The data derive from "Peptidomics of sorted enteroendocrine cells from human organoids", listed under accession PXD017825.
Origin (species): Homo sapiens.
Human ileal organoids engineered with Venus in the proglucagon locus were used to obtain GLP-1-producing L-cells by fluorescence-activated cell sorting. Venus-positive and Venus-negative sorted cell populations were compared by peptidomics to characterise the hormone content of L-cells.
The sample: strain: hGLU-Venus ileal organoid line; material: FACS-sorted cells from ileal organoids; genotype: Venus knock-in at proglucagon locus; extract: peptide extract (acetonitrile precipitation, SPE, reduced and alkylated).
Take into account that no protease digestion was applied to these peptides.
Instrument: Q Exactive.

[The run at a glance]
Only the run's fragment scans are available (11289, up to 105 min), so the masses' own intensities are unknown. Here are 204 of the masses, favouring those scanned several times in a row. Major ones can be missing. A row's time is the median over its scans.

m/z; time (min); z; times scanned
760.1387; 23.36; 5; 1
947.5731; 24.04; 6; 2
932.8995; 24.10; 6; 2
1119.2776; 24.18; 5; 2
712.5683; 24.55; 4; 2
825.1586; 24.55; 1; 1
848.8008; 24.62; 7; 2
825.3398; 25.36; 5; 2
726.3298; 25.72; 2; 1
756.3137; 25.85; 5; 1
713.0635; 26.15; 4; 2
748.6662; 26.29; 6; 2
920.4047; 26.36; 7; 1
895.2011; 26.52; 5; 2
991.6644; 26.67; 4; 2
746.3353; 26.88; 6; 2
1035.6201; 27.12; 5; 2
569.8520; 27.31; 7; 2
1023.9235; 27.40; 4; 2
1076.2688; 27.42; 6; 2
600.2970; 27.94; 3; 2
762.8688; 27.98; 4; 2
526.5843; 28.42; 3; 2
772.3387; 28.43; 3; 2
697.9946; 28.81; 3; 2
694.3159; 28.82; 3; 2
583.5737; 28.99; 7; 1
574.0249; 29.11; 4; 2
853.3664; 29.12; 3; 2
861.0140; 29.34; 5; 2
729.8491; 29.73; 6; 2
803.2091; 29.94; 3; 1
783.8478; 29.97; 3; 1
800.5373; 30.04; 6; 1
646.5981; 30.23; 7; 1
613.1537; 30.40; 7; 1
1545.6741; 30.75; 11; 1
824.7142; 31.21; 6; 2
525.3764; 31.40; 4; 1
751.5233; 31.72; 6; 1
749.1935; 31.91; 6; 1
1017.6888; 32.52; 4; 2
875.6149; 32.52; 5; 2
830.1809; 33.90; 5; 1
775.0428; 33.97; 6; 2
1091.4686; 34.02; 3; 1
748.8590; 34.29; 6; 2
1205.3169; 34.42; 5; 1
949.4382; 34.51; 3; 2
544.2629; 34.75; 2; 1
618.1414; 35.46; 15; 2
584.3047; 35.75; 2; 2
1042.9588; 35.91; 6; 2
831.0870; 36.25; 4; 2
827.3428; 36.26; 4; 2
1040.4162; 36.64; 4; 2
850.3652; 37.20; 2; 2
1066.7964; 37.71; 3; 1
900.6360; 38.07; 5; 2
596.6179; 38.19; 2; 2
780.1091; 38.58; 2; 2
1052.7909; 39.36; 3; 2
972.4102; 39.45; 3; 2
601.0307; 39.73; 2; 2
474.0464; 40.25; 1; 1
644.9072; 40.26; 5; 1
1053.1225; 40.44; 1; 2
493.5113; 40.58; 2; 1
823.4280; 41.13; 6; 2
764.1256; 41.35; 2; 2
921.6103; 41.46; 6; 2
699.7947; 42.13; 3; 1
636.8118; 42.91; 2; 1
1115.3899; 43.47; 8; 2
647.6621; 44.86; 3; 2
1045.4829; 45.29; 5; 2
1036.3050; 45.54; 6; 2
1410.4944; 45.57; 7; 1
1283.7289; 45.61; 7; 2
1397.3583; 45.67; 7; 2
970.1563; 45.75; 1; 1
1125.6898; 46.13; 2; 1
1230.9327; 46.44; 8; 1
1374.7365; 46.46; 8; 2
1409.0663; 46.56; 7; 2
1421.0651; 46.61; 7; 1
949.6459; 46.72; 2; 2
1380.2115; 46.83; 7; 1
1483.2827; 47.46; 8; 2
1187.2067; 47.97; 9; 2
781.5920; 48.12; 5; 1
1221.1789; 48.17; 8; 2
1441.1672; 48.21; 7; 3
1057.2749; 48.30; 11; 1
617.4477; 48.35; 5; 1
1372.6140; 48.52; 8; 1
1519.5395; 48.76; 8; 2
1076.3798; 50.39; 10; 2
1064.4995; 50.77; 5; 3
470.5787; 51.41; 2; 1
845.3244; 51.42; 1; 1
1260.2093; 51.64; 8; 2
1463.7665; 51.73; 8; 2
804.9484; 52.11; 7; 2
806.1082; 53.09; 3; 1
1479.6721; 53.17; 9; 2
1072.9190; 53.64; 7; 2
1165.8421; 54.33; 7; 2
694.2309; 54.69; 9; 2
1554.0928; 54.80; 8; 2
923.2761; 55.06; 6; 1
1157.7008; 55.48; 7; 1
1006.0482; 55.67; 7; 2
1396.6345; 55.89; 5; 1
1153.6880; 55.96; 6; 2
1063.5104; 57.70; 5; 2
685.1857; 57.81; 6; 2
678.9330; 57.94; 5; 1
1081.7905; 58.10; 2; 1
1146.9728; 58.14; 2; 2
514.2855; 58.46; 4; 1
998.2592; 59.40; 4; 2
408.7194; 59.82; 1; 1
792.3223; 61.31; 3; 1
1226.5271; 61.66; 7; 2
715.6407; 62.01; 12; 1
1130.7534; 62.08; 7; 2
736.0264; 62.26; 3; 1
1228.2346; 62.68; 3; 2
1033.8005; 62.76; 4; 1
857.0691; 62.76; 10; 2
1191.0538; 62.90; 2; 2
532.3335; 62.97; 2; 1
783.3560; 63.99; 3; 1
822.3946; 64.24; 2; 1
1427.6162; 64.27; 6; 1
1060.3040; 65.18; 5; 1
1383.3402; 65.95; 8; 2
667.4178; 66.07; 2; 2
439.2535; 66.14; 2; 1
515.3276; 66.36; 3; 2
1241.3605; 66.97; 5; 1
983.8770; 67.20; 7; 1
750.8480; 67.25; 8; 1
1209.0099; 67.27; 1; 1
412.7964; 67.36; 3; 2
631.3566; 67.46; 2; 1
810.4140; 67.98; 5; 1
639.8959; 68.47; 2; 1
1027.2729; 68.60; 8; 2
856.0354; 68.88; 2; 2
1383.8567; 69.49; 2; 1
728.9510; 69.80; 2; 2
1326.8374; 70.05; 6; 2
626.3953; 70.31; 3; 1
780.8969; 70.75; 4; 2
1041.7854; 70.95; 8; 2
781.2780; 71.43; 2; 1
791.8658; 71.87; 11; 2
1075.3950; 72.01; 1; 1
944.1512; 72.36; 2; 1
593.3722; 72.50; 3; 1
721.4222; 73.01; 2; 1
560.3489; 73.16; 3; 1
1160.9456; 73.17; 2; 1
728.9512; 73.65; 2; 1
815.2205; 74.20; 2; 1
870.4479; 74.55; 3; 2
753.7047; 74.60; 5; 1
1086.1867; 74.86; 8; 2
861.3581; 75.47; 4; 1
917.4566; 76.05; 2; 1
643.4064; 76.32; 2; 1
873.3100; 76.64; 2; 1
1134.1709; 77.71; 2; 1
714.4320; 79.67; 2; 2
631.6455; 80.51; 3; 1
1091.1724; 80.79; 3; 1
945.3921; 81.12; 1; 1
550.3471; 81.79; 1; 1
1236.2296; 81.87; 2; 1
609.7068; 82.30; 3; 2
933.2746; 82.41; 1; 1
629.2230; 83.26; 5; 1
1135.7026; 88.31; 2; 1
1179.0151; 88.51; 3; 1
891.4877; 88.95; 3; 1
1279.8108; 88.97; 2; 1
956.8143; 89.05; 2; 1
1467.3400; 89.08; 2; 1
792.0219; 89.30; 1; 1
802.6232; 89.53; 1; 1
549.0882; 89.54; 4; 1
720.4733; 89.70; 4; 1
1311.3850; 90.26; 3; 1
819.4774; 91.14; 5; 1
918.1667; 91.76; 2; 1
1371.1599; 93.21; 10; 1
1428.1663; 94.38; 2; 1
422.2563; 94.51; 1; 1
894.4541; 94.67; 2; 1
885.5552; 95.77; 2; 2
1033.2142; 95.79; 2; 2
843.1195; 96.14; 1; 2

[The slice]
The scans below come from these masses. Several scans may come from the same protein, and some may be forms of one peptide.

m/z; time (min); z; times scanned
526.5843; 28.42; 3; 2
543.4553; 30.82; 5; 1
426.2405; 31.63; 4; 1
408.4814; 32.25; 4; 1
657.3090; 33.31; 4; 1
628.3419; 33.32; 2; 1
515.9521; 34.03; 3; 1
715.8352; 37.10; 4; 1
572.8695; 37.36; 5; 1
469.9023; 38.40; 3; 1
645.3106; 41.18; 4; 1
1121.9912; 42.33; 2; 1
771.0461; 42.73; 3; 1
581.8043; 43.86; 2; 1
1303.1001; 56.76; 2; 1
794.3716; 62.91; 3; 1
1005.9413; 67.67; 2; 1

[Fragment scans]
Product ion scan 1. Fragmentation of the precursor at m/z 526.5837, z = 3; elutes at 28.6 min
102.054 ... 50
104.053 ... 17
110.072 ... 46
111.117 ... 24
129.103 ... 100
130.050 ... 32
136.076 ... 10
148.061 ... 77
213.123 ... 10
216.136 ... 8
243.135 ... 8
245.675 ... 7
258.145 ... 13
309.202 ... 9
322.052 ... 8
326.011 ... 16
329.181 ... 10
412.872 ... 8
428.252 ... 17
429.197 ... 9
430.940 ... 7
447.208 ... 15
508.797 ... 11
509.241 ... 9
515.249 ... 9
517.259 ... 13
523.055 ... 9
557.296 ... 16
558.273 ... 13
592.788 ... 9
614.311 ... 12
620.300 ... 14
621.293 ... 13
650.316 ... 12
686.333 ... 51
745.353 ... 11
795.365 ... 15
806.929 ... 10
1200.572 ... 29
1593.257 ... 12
Fragment ions: 148.06 is y(1) +E, 621.29 is y(5), 795.37 is y(7) +SS, 258.15 is b(2) +KE, 329.18 is b(3) +A, 428.25 is b(4) +V, 557.30 is b(5) +E, 686.33 is b(6) +E, 1200.57 is b(11), 650.32 is b(12)++ +V, 130.05 is y(1)-H2O, 429.20 is int. EAVE, 515.25 is int. PSSKD, 614.31 is int. PSSKDV, 102.05 is immonium E, 104.05 is immonium M
Proposed sequence: KEAVEEPSSKDVME [0.99]
Protein: Chromogranin-A (CHGA, P10645)

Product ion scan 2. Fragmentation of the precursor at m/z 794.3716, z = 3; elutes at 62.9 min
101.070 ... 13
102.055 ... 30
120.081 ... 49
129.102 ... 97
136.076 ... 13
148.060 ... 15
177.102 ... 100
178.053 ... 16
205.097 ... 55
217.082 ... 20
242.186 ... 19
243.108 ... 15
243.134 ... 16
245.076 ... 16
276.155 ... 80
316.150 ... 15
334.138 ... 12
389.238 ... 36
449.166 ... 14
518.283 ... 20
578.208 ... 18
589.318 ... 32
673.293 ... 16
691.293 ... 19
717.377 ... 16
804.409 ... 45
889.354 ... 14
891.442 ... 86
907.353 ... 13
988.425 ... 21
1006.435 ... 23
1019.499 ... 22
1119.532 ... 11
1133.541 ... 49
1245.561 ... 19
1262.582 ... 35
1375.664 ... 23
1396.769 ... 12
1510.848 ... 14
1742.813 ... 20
Fragment ions: 148.06 is y(1) +E, 276.16 is y(2) +K, 389.24 is y(3) +L, 518.28 is y(4) +E, 589.32 is y(5) +A, 717.38 is y(6) +Q, 804.41 is y(7) +S, 891.44 is y(8) +S, 1019.50 is y(9) +Q, 1133.54 is y(10) +N, 1262.58 is y(11) +E, 1375.66 is y(12) +L, 205.10 is b(2) +GF, 334.14 is b(3) +E, 449.17 is b(4) +D, 578.21 is b(5) +E, 691.29 is b(6) +L, 1006.44 is b(9) +SEV, 1245.56 is y(11)-NH3, 889.35 is b(8)-H2O, 988.43 is b(9)-H2O, 177.10 is a(2), 217.08 is int. SE, 242.19 is int. LK, 243.11 is int. NQ, 243.13 is int. EL, 245.08 is int. ED, 316.15 is int. SEV, 101.07 is immonium Q, 102.06 is immonium E, 120.08 is immonium F
Proposed sequence: GFEDELSEVLENQSSQAELKE [0.99]
Protein: Chromogranin-A (CHGA, P10645)

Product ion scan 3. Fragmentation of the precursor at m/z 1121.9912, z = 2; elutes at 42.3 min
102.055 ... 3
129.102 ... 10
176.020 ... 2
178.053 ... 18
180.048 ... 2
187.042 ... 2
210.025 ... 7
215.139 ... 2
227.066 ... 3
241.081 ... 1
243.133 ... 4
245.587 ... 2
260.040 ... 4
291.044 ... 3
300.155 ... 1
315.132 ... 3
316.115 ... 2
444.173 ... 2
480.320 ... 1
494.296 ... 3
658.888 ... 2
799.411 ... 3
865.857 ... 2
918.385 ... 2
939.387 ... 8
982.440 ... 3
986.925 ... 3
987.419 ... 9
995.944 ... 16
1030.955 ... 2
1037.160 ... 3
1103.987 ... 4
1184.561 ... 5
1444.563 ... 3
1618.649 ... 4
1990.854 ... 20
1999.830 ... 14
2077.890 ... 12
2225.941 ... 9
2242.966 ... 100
Fragment ions: 494.30 is y(4), 799.41 is y(7) +SSM, 1184.56 is y(10) +NRD, 243.13 is b(2) +LE, 300.16 is b(3) +G, 1444.56 is b(12), 1618.65 is b(14) +SS, 939.39 is b(16)++ +MK, 1990.85 is b(17) +L, 995.94 is b(17)++, 2077.89 is b(18) +S, 986.93 is b(17)-H2O++, 987.42 is b(17)-NH3++, 1030.96 is b(18)-NH3++, 215.14 is a(2), 2242.97 is precursor, 444.17 is int. EGQE, 102.06 is immonium E
Proposed sequence: LEGQEEEEDNRDSSMKLSF [0.99]
Protein: Chromogranin-A (CHGA, P10645)

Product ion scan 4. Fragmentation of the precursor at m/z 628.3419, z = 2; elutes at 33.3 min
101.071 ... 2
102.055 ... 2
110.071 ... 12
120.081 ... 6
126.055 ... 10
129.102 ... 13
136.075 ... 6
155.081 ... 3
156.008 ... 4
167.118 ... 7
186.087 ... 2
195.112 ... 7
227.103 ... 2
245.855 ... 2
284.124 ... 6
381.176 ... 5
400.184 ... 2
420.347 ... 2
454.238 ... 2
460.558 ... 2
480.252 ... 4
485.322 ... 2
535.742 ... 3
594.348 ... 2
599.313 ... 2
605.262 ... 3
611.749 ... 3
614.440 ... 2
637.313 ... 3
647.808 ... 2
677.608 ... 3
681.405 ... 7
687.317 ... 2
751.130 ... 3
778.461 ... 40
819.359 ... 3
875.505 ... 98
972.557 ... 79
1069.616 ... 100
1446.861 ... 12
Fragment ions: 681.41 is y(6), 778.46 is y(7) +P, 875.51 is y(8) +P, 972.56 is y(9) +P, 1069.62 is y(10) +P, 284.12 is b(3) +ADP, 381.18 is b(4) +P, 454.24 is y(4)-NH3, 167.12 is int. PP-CO, 195.11 is int. PP, 102.06 is immonium E
Proposed sequence: ADPPPPPLPAER-(amid) [0.90]
Protein: Beta-1,3-N-acetylglucosaminyltransferase lunatic fringe (LFNG, Q8NES3)

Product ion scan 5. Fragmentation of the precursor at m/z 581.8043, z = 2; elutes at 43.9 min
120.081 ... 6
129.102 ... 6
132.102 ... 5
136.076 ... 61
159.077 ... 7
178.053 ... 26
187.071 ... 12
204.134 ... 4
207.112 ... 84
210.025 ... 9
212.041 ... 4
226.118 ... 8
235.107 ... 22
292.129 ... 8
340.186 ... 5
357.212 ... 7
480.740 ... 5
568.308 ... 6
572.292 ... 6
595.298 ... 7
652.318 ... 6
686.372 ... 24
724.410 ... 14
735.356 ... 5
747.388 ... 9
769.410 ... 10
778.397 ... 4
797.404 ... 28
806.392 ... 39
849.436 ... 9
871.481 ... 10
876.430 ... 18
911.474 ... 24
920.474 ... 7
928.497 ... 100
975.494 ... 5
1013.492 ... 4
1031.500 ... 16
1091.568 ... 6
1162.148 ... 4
Fragment ions: no ion series assigned
Proposed sequence: no confident match

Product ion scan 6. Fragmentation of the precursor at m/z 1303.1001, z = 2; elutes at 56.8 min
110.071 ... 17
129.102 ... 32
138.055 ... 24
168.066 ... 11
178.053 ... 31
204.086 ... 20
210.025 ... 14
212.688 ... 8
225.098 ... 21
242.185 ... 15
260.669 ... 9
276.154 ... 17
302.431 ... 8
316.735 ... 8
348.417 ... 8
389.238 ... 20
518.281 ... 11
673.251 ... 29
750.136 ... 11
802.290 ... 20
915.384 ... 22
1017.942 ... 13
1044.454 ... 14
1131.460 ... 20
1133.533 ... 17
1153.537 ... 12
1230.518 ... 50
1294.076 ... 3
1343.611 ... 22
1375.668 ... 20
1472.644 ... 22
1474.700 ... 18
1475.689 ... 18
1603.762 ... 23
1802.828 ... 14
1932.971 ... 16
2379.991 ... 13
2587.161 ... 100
Against scan 2, this peptide measures about 224.09 Da heavier. The peaks in common include that scan's y(2), y(3), y(4), y(10) and y(12). Shifted by that mass: that scan's b(4) to 673.25 (b(6) here), b(5) to 802.29 (b(7) here), b(6) to 915.38 (b(8) here), b(9) to 1230.52 (b(11) here).
Fragment ions: 276.15 is y(2) +KE, 389.24 is y(3) +L, 518.28 is y(4) +E, 1133.53 is y(10), 1375.67 is y(12) +LE, 1603.76 is y(14) +EV, 1932.97 is y(17) +ELS, 225.10 is b(2) +HS, 673.25 is b(6), 802.29 is b(7) +E, 915.38 is b(8) +L, 1131.46 is b(10) +SE, 1230.52 is b(11) +V, 1343.61 is b(12) +L, 1472.64 is b(13) +E, 1044.45 is b(19)++, 1153.54 is y(20)-H2O++, 1294.08 is precursor-H2O++, 242.19 is int. LK, 110.07 is immonium H
Proposed sequence: HSGFEDELSEVLENQSSQAELKE [0.99]
Protein: Chromogranin-A (CHGA, P10645)

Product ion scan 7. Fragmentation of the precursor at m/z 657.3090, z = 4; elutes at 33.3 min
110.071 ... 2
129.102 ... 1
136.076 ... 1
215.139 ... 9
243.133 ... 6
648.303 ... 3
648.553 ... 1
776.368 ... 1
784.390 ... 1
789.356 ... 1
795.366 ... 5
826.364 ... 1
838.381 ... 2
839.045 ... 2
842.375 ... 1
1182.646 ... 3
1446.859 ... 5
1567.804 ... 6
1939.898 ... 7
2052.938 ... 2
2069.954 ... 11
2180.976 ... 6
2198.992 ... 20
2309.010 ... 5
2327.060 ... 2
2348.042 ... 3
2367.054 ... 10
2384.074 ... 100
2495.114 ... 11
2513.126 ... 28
Against scan 3, this peptide measures about 383.24 Da heavier. Shared peaks include that scan's b(2). Shifted by that mass: that scan's y(7) to 1182.65 (y(10) here), y(10) to 1567.80 (y(13) here).
Fragment ions: 1182.65 is y(10), 1567.80 is y(13) +NRD, 2069.95 is y(17), 2198.99 is y(18) +E, 2327.06 is y(19) +Q, 2384.07 is y(20) +G, 795.37 is y(20)+++, 2513.13 is y(21) +E, 838.38 is y(21)+++, 243.13 is b(2) +LE, 2052.94 is y(17)-NH3, 2180.98 is y(18)-H2O, 2367.05 is y(20)-NH3, 2495.11 is y(21)-H2O, 215.14 is a(2)
Proposed sequence: LEGQEEEEDNRDSSMKLSFRAR [0.90]
Protein: Chromogranin-A (CHGA, P10645)

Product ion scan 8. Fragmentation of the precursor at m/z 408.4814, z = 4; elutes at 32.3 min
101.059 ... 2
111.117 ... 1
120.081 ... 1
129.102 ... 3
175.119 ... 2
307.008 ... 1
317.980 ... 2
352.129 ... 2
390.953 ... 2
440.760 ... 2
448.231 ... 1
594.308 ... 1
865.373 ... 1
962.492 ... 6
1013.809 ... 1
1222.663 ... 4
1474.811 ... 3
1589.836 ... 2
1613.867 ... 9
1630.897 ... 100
Fragment ions: 175.12 is y(1) +R, 440.76 is y(8)++, 1474.81 is y(13), 448.23 is b(4), 962.49 is b(9), 594.31 is b(11)++ +PQ, 1630.90 is precursor, 120.08 is immonium F
Proposed sequence: RAYGFRGPGPQLRR [0.90]
Protein: Chromogranin-A (CHGA, P10645)

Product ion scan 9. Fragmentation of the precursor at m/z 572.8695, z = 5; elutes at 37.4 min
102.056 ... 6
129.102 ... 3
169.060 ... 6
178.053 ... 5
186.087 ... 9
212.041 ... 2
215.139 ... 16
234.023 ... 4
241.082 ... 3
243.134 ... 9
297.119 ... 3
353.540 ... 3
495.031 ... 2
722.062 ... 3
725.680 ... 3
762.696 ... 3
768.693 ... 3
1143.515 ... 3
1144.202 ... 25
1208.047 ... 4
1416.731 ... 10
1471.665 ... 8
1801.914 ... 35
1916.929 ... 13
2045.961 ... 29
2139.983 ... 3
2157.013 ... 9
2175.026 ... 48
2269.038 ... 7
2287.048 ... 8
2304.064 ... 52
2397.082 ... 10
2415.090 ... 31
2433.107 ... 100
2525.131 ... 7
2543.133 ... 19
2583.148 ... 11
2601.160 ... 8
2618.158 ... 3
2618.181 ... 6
Against scan 7, the neutral mass is about 234.10 Da heavier. Shared peaks include scan 7's b(2). Moved by the same mass: scan 7's y(10) to 1416.73 (y(12) here), y(13) to 1801.91 (y(15) here), y(17) to 2304.06 (y(19) here), y(18) to 2433.11 (y(20) here), y(20) to 2618.18 (y(22) here).
Fragment ions: 1416.73 is y(12), 1801.91 is y(15) +NRD, 1916.93 is y(16) +D, 2045.96 is y(17) +E, 2175.03 is y(18) +E, 725.68 is y(18)+++, 2304.06 is y(19) +E, 768.69 is y(19)+++, 2433.11 is y(20) +E, 2618.18 is y(22) +GQ, 243.13 is b(2) +LE, 2157.01 is y(18)-H2O, 2287.05 is y(19)-NH3, 2415.09 is y(20)-H2O, 1208.05 is y(20)-H2O++, 2543.13 is y(21)-H2O, 2601.16 is y(22)-NH3, 215.14 is a(2), 186.09 is int. GQ, 102.06 is immonium E
Proposed sequence: LEGQEEEEDNRDSSMKLSFRARAY [0.90]
Protein: Chromogranin-A (CHGA, P10645)

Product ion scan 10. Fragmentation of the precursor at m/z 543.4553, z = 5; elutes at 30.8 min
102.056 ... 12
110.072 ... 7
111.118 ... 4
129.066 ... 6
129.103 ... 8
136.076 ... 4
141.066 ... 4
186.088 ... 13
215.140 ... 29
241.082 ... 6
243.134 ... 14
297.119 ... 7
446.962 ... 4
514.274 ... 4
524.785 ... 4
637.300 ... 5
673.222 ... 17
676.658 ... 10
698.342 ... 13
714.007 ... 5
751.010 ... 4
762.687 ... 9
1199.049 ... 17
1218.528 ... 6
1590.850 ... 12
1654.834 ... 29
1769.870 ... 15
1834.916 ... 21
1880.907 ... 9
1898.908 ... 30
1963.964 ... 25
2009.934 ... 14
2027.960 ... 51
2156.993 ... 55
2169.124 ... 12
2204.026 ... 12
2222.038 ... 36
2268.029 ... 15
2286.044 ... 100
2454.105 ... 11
Compared with scan 7, the neutral mass is about 87.03 Da heavier. Recurring here: that scan's b(2). Shifted by that mass: scan 7's y(13) to 1654.83 (y(14) here), y(17) to 2156.99 (y(18) here), y(18) to 2286.04 (y(19) here).
Fragment ions: 514.27 is y(13)+++, 1654.83 is y(14) +N, 1769.87 is y(15) +D, 1898.91 is y(16) +E, 2027.96 is y(17) +E, 676.66 is y(17)+++, 2156.99 is y(18) +E, 2286.04 is y(19) +E, 762.69 is y(19)+++, 243.13 is b(2) +LE, 1199.05 is b(20)++, 1590.85 is y(14)-CH4SO, 1834.92 is y(16)-CH4SO, 1880.91 is y(16)-H2O, 1963.96 is y(17)-CH4SO, 2009.93 is y(17)-H2O, 2222.04 is y(19)-CH4SO, 2268.03 is y(19)-H2O, 2454.11 is y(21)-NH3, 215.14 is a(2), 186.09 is int. GQ, 102.06 is immonium E
Proposed sequence: LEGQEEEEDNRDSSM(ox)KLSFRARA [0.90]
Protein: Chromogranin-A (CHGA, P10645)

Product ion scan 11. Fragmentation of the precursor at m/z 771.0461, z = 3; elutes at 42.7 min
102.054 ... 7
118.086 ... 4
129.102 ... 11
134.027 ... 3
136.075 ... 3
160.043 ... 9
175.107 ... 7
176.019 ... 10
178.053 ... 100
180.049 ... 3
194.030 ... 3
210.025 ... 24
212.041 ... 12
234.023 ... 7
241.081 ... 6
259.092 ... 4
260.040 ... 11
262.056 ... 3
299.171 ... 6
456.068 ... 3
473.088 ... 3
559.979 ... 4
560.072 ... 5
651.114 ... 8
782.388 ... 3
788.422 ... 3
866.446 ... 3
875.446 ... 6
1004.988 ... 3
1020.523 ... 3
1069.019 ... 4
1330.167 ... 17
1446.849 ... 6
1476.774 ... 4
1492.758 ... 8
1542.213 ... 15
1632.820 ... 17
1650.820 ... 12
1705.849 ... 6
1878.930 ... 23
Fragment ions: 118.09 is y(1) +V, 175.11 is y(2) +G, 1492.76 is b(15), 782.39 is b(16)++ +A, 1650.82 is b(17) +S, 875.45 is b(18)++ +V, 1878.93 is b(19) +E, 1069.02 is b(21)++ +EE, 1632.82 is b(17)-H2O, 866.45 is b(18)-H2O++, 102.05 is immonium E
Proposed sequence: SSPGKPPRLVGGPM(ox)DASVEEEGV [0.70] or SSP(ox)GKPPRLVGGPMDASVEEEGV [0.15]
Localization is not certain.
Protein: Cystatin-C (CST3, P01034)

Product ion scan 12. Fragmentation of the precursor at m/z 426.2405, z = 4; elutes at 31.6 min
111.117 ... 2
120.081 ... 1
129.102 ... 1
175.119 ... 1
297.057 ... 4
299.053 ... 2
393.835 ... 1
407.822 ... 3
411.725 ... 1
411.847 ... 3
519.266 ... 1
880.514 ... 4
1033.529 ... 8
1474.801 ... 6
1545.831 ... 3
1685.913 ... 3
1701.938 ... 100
Compared with scan 8, this peptide measures about 71.04 Da heavier. Shared peaks include scan 8's y(1) and y(13). Moved by the same mass: that scan's b(4) to 519.27 (b(5) here), b(9) to 1033.53 (b(10) here).
Fragment ions: 175.12 is y(1) +R, 880.51 is y(8), 1474.80 is y(13), 519.27 is b(5), 411.73 is b(7)++ +FR, 1033.53 is b(10) +GPG, 1701.94 is precursor, 120.08 is immonium F
Proposed sequence: ARAYGFRGPGPQLRR [0.90]
Protein: Chromogranin-A (CHGA, P10645)

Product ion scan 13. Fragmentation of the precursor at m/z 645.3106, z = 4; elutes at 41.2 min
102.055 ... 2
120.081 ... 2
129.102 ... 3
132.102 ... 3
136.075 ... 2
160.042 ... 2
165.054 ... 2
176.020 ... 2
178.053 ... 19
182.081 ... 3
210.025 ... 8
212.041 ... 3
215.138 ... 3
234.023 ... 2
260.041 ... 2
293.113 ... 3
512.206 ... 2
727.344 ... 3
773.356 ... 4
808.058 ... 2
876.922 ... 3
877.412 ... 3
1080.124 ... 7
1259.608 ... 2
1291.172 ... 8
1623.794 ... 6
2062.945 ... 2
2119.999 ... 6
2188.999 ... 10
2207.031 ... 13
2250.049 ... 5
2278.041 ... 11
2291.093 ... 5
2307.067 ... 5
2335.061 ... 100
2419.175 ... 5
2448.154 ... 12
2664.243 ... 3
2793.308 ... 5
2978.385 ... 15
Fragment ions: no ion series assigned
Proposed sequence: none found

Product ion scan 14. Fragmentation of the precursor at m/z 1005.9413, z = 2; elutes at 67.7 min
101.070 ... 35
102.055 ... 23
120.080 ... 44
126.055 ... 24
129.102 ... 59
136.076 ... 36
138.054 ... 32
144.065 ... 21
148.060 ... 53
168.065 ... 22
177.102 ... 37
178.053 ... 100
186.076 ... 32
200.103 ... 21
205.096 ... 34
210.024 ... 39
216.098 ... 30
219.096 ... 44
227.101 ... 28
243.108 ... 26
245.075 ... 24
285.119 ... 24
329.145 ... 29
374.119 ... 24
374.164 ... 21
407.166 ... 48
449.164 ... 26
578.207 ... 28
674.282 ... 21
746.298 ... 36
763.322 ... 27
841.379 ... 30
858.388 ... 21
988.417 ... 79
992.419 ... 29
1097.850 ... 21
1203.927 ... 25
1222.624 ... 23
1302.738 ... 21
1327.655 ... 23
Compared with scan 2, this peptide measures about 370.22 Da lighter. The peaks in common include scan 2's b(2), b(4), b(5) and y(1). Shifted by that mass: scan 2's y(5) to 219.10 (y(2) here), y(10) to 763.32 (y(7) here).
Fragment ions: 148.06 is y(1) +E, 219.10 is y(2) +A, 763.32 is y(7), 205.10 is b(2) +GF, 449.16 is b(4) +ED, 578.21 is b(5) +E, 329.15 is y(3)-H2O, 746.30 is y(7)-NH3, 988.42 is b(9)-H2O, 177.10 is a(2), 374.12 is int. EDE, 374.16 is int. SSQA, 101.07 is immonium Q, 102.06 is immonium E, 120.08 is immonium F
Proposed sequence: GFEDELSEVLENQSSQAE [0.90]
Protein: Chromogranin-A (CHGA, P10645)

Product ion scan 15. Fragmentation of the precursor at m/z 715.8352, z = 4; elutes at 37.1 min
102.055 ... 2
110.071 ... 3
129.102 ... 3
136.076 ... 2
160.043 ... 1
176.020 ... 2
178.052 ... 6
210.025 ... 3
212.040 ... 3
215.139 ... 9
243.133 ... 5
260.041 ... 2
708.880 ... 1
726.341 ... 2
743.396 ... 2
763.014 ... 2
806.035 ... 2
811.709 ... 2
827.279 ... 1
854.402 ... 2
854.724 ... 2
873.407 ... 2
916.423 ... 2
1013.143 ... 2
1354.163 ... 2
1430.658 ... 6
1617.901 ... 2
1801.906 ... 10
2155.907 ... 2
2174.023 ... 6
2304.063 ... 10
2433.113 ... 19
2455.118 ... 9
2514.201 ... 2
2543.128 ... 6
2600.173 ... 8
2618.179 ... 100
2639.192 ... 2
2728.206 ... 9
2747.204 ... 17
Same neutral mass as scan 9, at another charge and at about the same time. Shared peaks include that scan's b(2), y(15), y(19), y(20) and y(22).
Fragment ions: 708.88 is y(12)++, 1801.91 is y(15) +NRD, 2304.06 is y(19), 2433.11 is y(20) +E, 811.71 is y(20)+++, 854.40 is y(21)+++ +Q, 2618.18 is y(22) +G, 873.41 is y(22)+++, 2747.20 is y(23) +E, 916.42 is y(23)+++, 243.13 is b(2) +LE, 2543.13 is y(21)-H2O, 2600.17 is y(22)-H2O, 215.14 is a(2), 1430.66 is precursor++, 102.06 is immonium E, 136.08 is immonium Y
Proposed sequence: LEGQEEEEDNRDSSMKLSFRARAY [0.90]
Protein: Chromogranin-A (CHGA, P10645)

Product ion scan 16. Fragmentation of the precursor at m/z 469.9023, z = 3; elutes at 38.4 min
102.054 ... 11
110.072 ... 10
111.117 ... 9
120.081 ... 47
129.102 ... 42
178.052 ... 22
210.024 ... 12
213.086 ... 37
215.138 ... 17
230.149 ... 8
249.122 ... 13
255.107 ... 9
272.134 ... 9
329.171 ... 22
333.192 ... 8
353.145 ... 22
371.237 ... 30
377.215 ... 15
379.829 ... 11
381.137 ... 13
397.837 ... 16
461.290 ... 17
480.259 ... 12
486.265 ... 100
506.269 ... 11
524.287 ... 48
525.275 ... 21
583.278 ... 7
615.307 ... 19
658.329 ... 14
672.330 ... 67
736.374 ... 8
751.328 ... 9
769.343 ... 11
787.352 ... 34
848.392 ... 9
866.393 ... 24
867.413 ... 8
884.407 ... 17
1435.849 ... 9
Fragment ions: 215.14 is y(2) +PV, 371.24 is y(3) +R, 486.27 is y(4) +D, 615.31 is y(5) +E, 672.33 is y(6) +G, 787.35 is y(7) +D, 884.41 is y(8) +P, 230.15 is b(2) +KT, 377.22 is b(3) +F, 524.29 is b(4) +F, 736.37 is b(6) +PD, 769.34 is y(7)-H2O, 866.39 is y(8)-H2O, 506.27 is b(4)-H2O, 213.09 is int. PD, 249.12 is int. TF, 272.13 is int. DR, 102.05 is immonium E, 120.08 is immonium F
Proposed sequence: KTFFPDGEDRPV [0.99]
Protein: Peptide YY (PYY, P10082)

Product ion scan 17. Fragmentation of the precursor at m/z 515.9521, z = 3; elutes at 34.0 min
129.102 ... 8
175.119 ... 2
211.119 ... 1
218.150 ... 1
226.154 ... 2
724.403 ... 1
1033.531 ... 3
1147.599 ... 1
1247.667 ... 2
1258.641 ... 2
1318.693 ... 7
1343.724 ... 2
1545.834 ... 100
Compared with scan 12, the neutral mass is about 156.10 Da lighter. Shared peaks include that scan's b(10) and y(1). Shifted by that mass: scan 12's y(8) to 724.40 (y(7) here), y(13) to 1318.69 (y(12) here).
Fragment ions: 175.12 is y(1) +R, 724.40 is y(7), 1247.67 is y(11), 1318.69 is y(12) +A, 1033.53 is b(10), 1258.64 is b(12) +PQ, 211.12 is b(2)-NH3, 1545.83 is precursor
Proposed sequence: ARAYGFRGPGPQLR [0.90]
Protein: Chromogranin-A (CHGA, P10645)

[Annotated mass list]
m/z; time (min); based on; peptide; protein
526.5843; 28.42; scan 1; KEAVEEPSSKDVME; CHGA
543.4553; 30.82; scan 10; LEGQEEEEDNRDSSM(ox)KLSFRARA; CHGA
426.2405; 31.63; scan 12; ARAYGFRGPGPQLRR; CHGA
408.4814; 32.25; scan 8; RAYGFRGPGPQLRR; CHGA
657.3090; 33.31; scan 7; LEGQEEEEDNRDSSMKLSFRAR; CHGA
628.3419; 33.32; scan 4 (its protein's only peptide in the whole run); ADPPPPPLPAER-(amid); LFNG (rests on one peptide)
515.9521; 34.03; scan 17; ARAYGFRGPGPQLR; CHGA
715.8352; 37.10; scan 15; LEGQEEEEDNRDSSMKLSFRARAY; CHGA
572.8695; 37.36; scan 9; LEGQEEEEDNRDSSMKLSFRARAY; CHGA
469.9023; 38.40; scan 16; KTFFPDGEDRPV; PYY
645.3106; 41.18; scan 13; unknown; -
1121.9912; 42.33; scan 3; LEGQEEEEDNRDSSMKLSF; CHGA
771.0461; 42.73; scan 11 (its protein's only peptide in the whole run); SSPGKPPRLVGGPM(ox)DASVEEEGV (site uncertain); CST3 (rests on one peptide)
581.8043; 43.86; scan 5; unknown; -
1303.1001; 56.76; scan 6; HSGFEDELSEVLENQSSQAELKE; CHGA
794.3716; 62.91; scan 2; GFEDELSEVLENQSSQAELKE; CHGA
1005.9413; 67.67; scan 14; GFEDELSEVLENQSSQAE; CHGA

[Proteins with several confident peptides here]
- Scans 1, 2, 3, 6, 7, 8, 9, 10, 12, 14, 15 and 17: 11 peptides of Chromogranin-A (CHGA, P10645). These scans cover residues 97-131 and 358-392 of its 457 residues.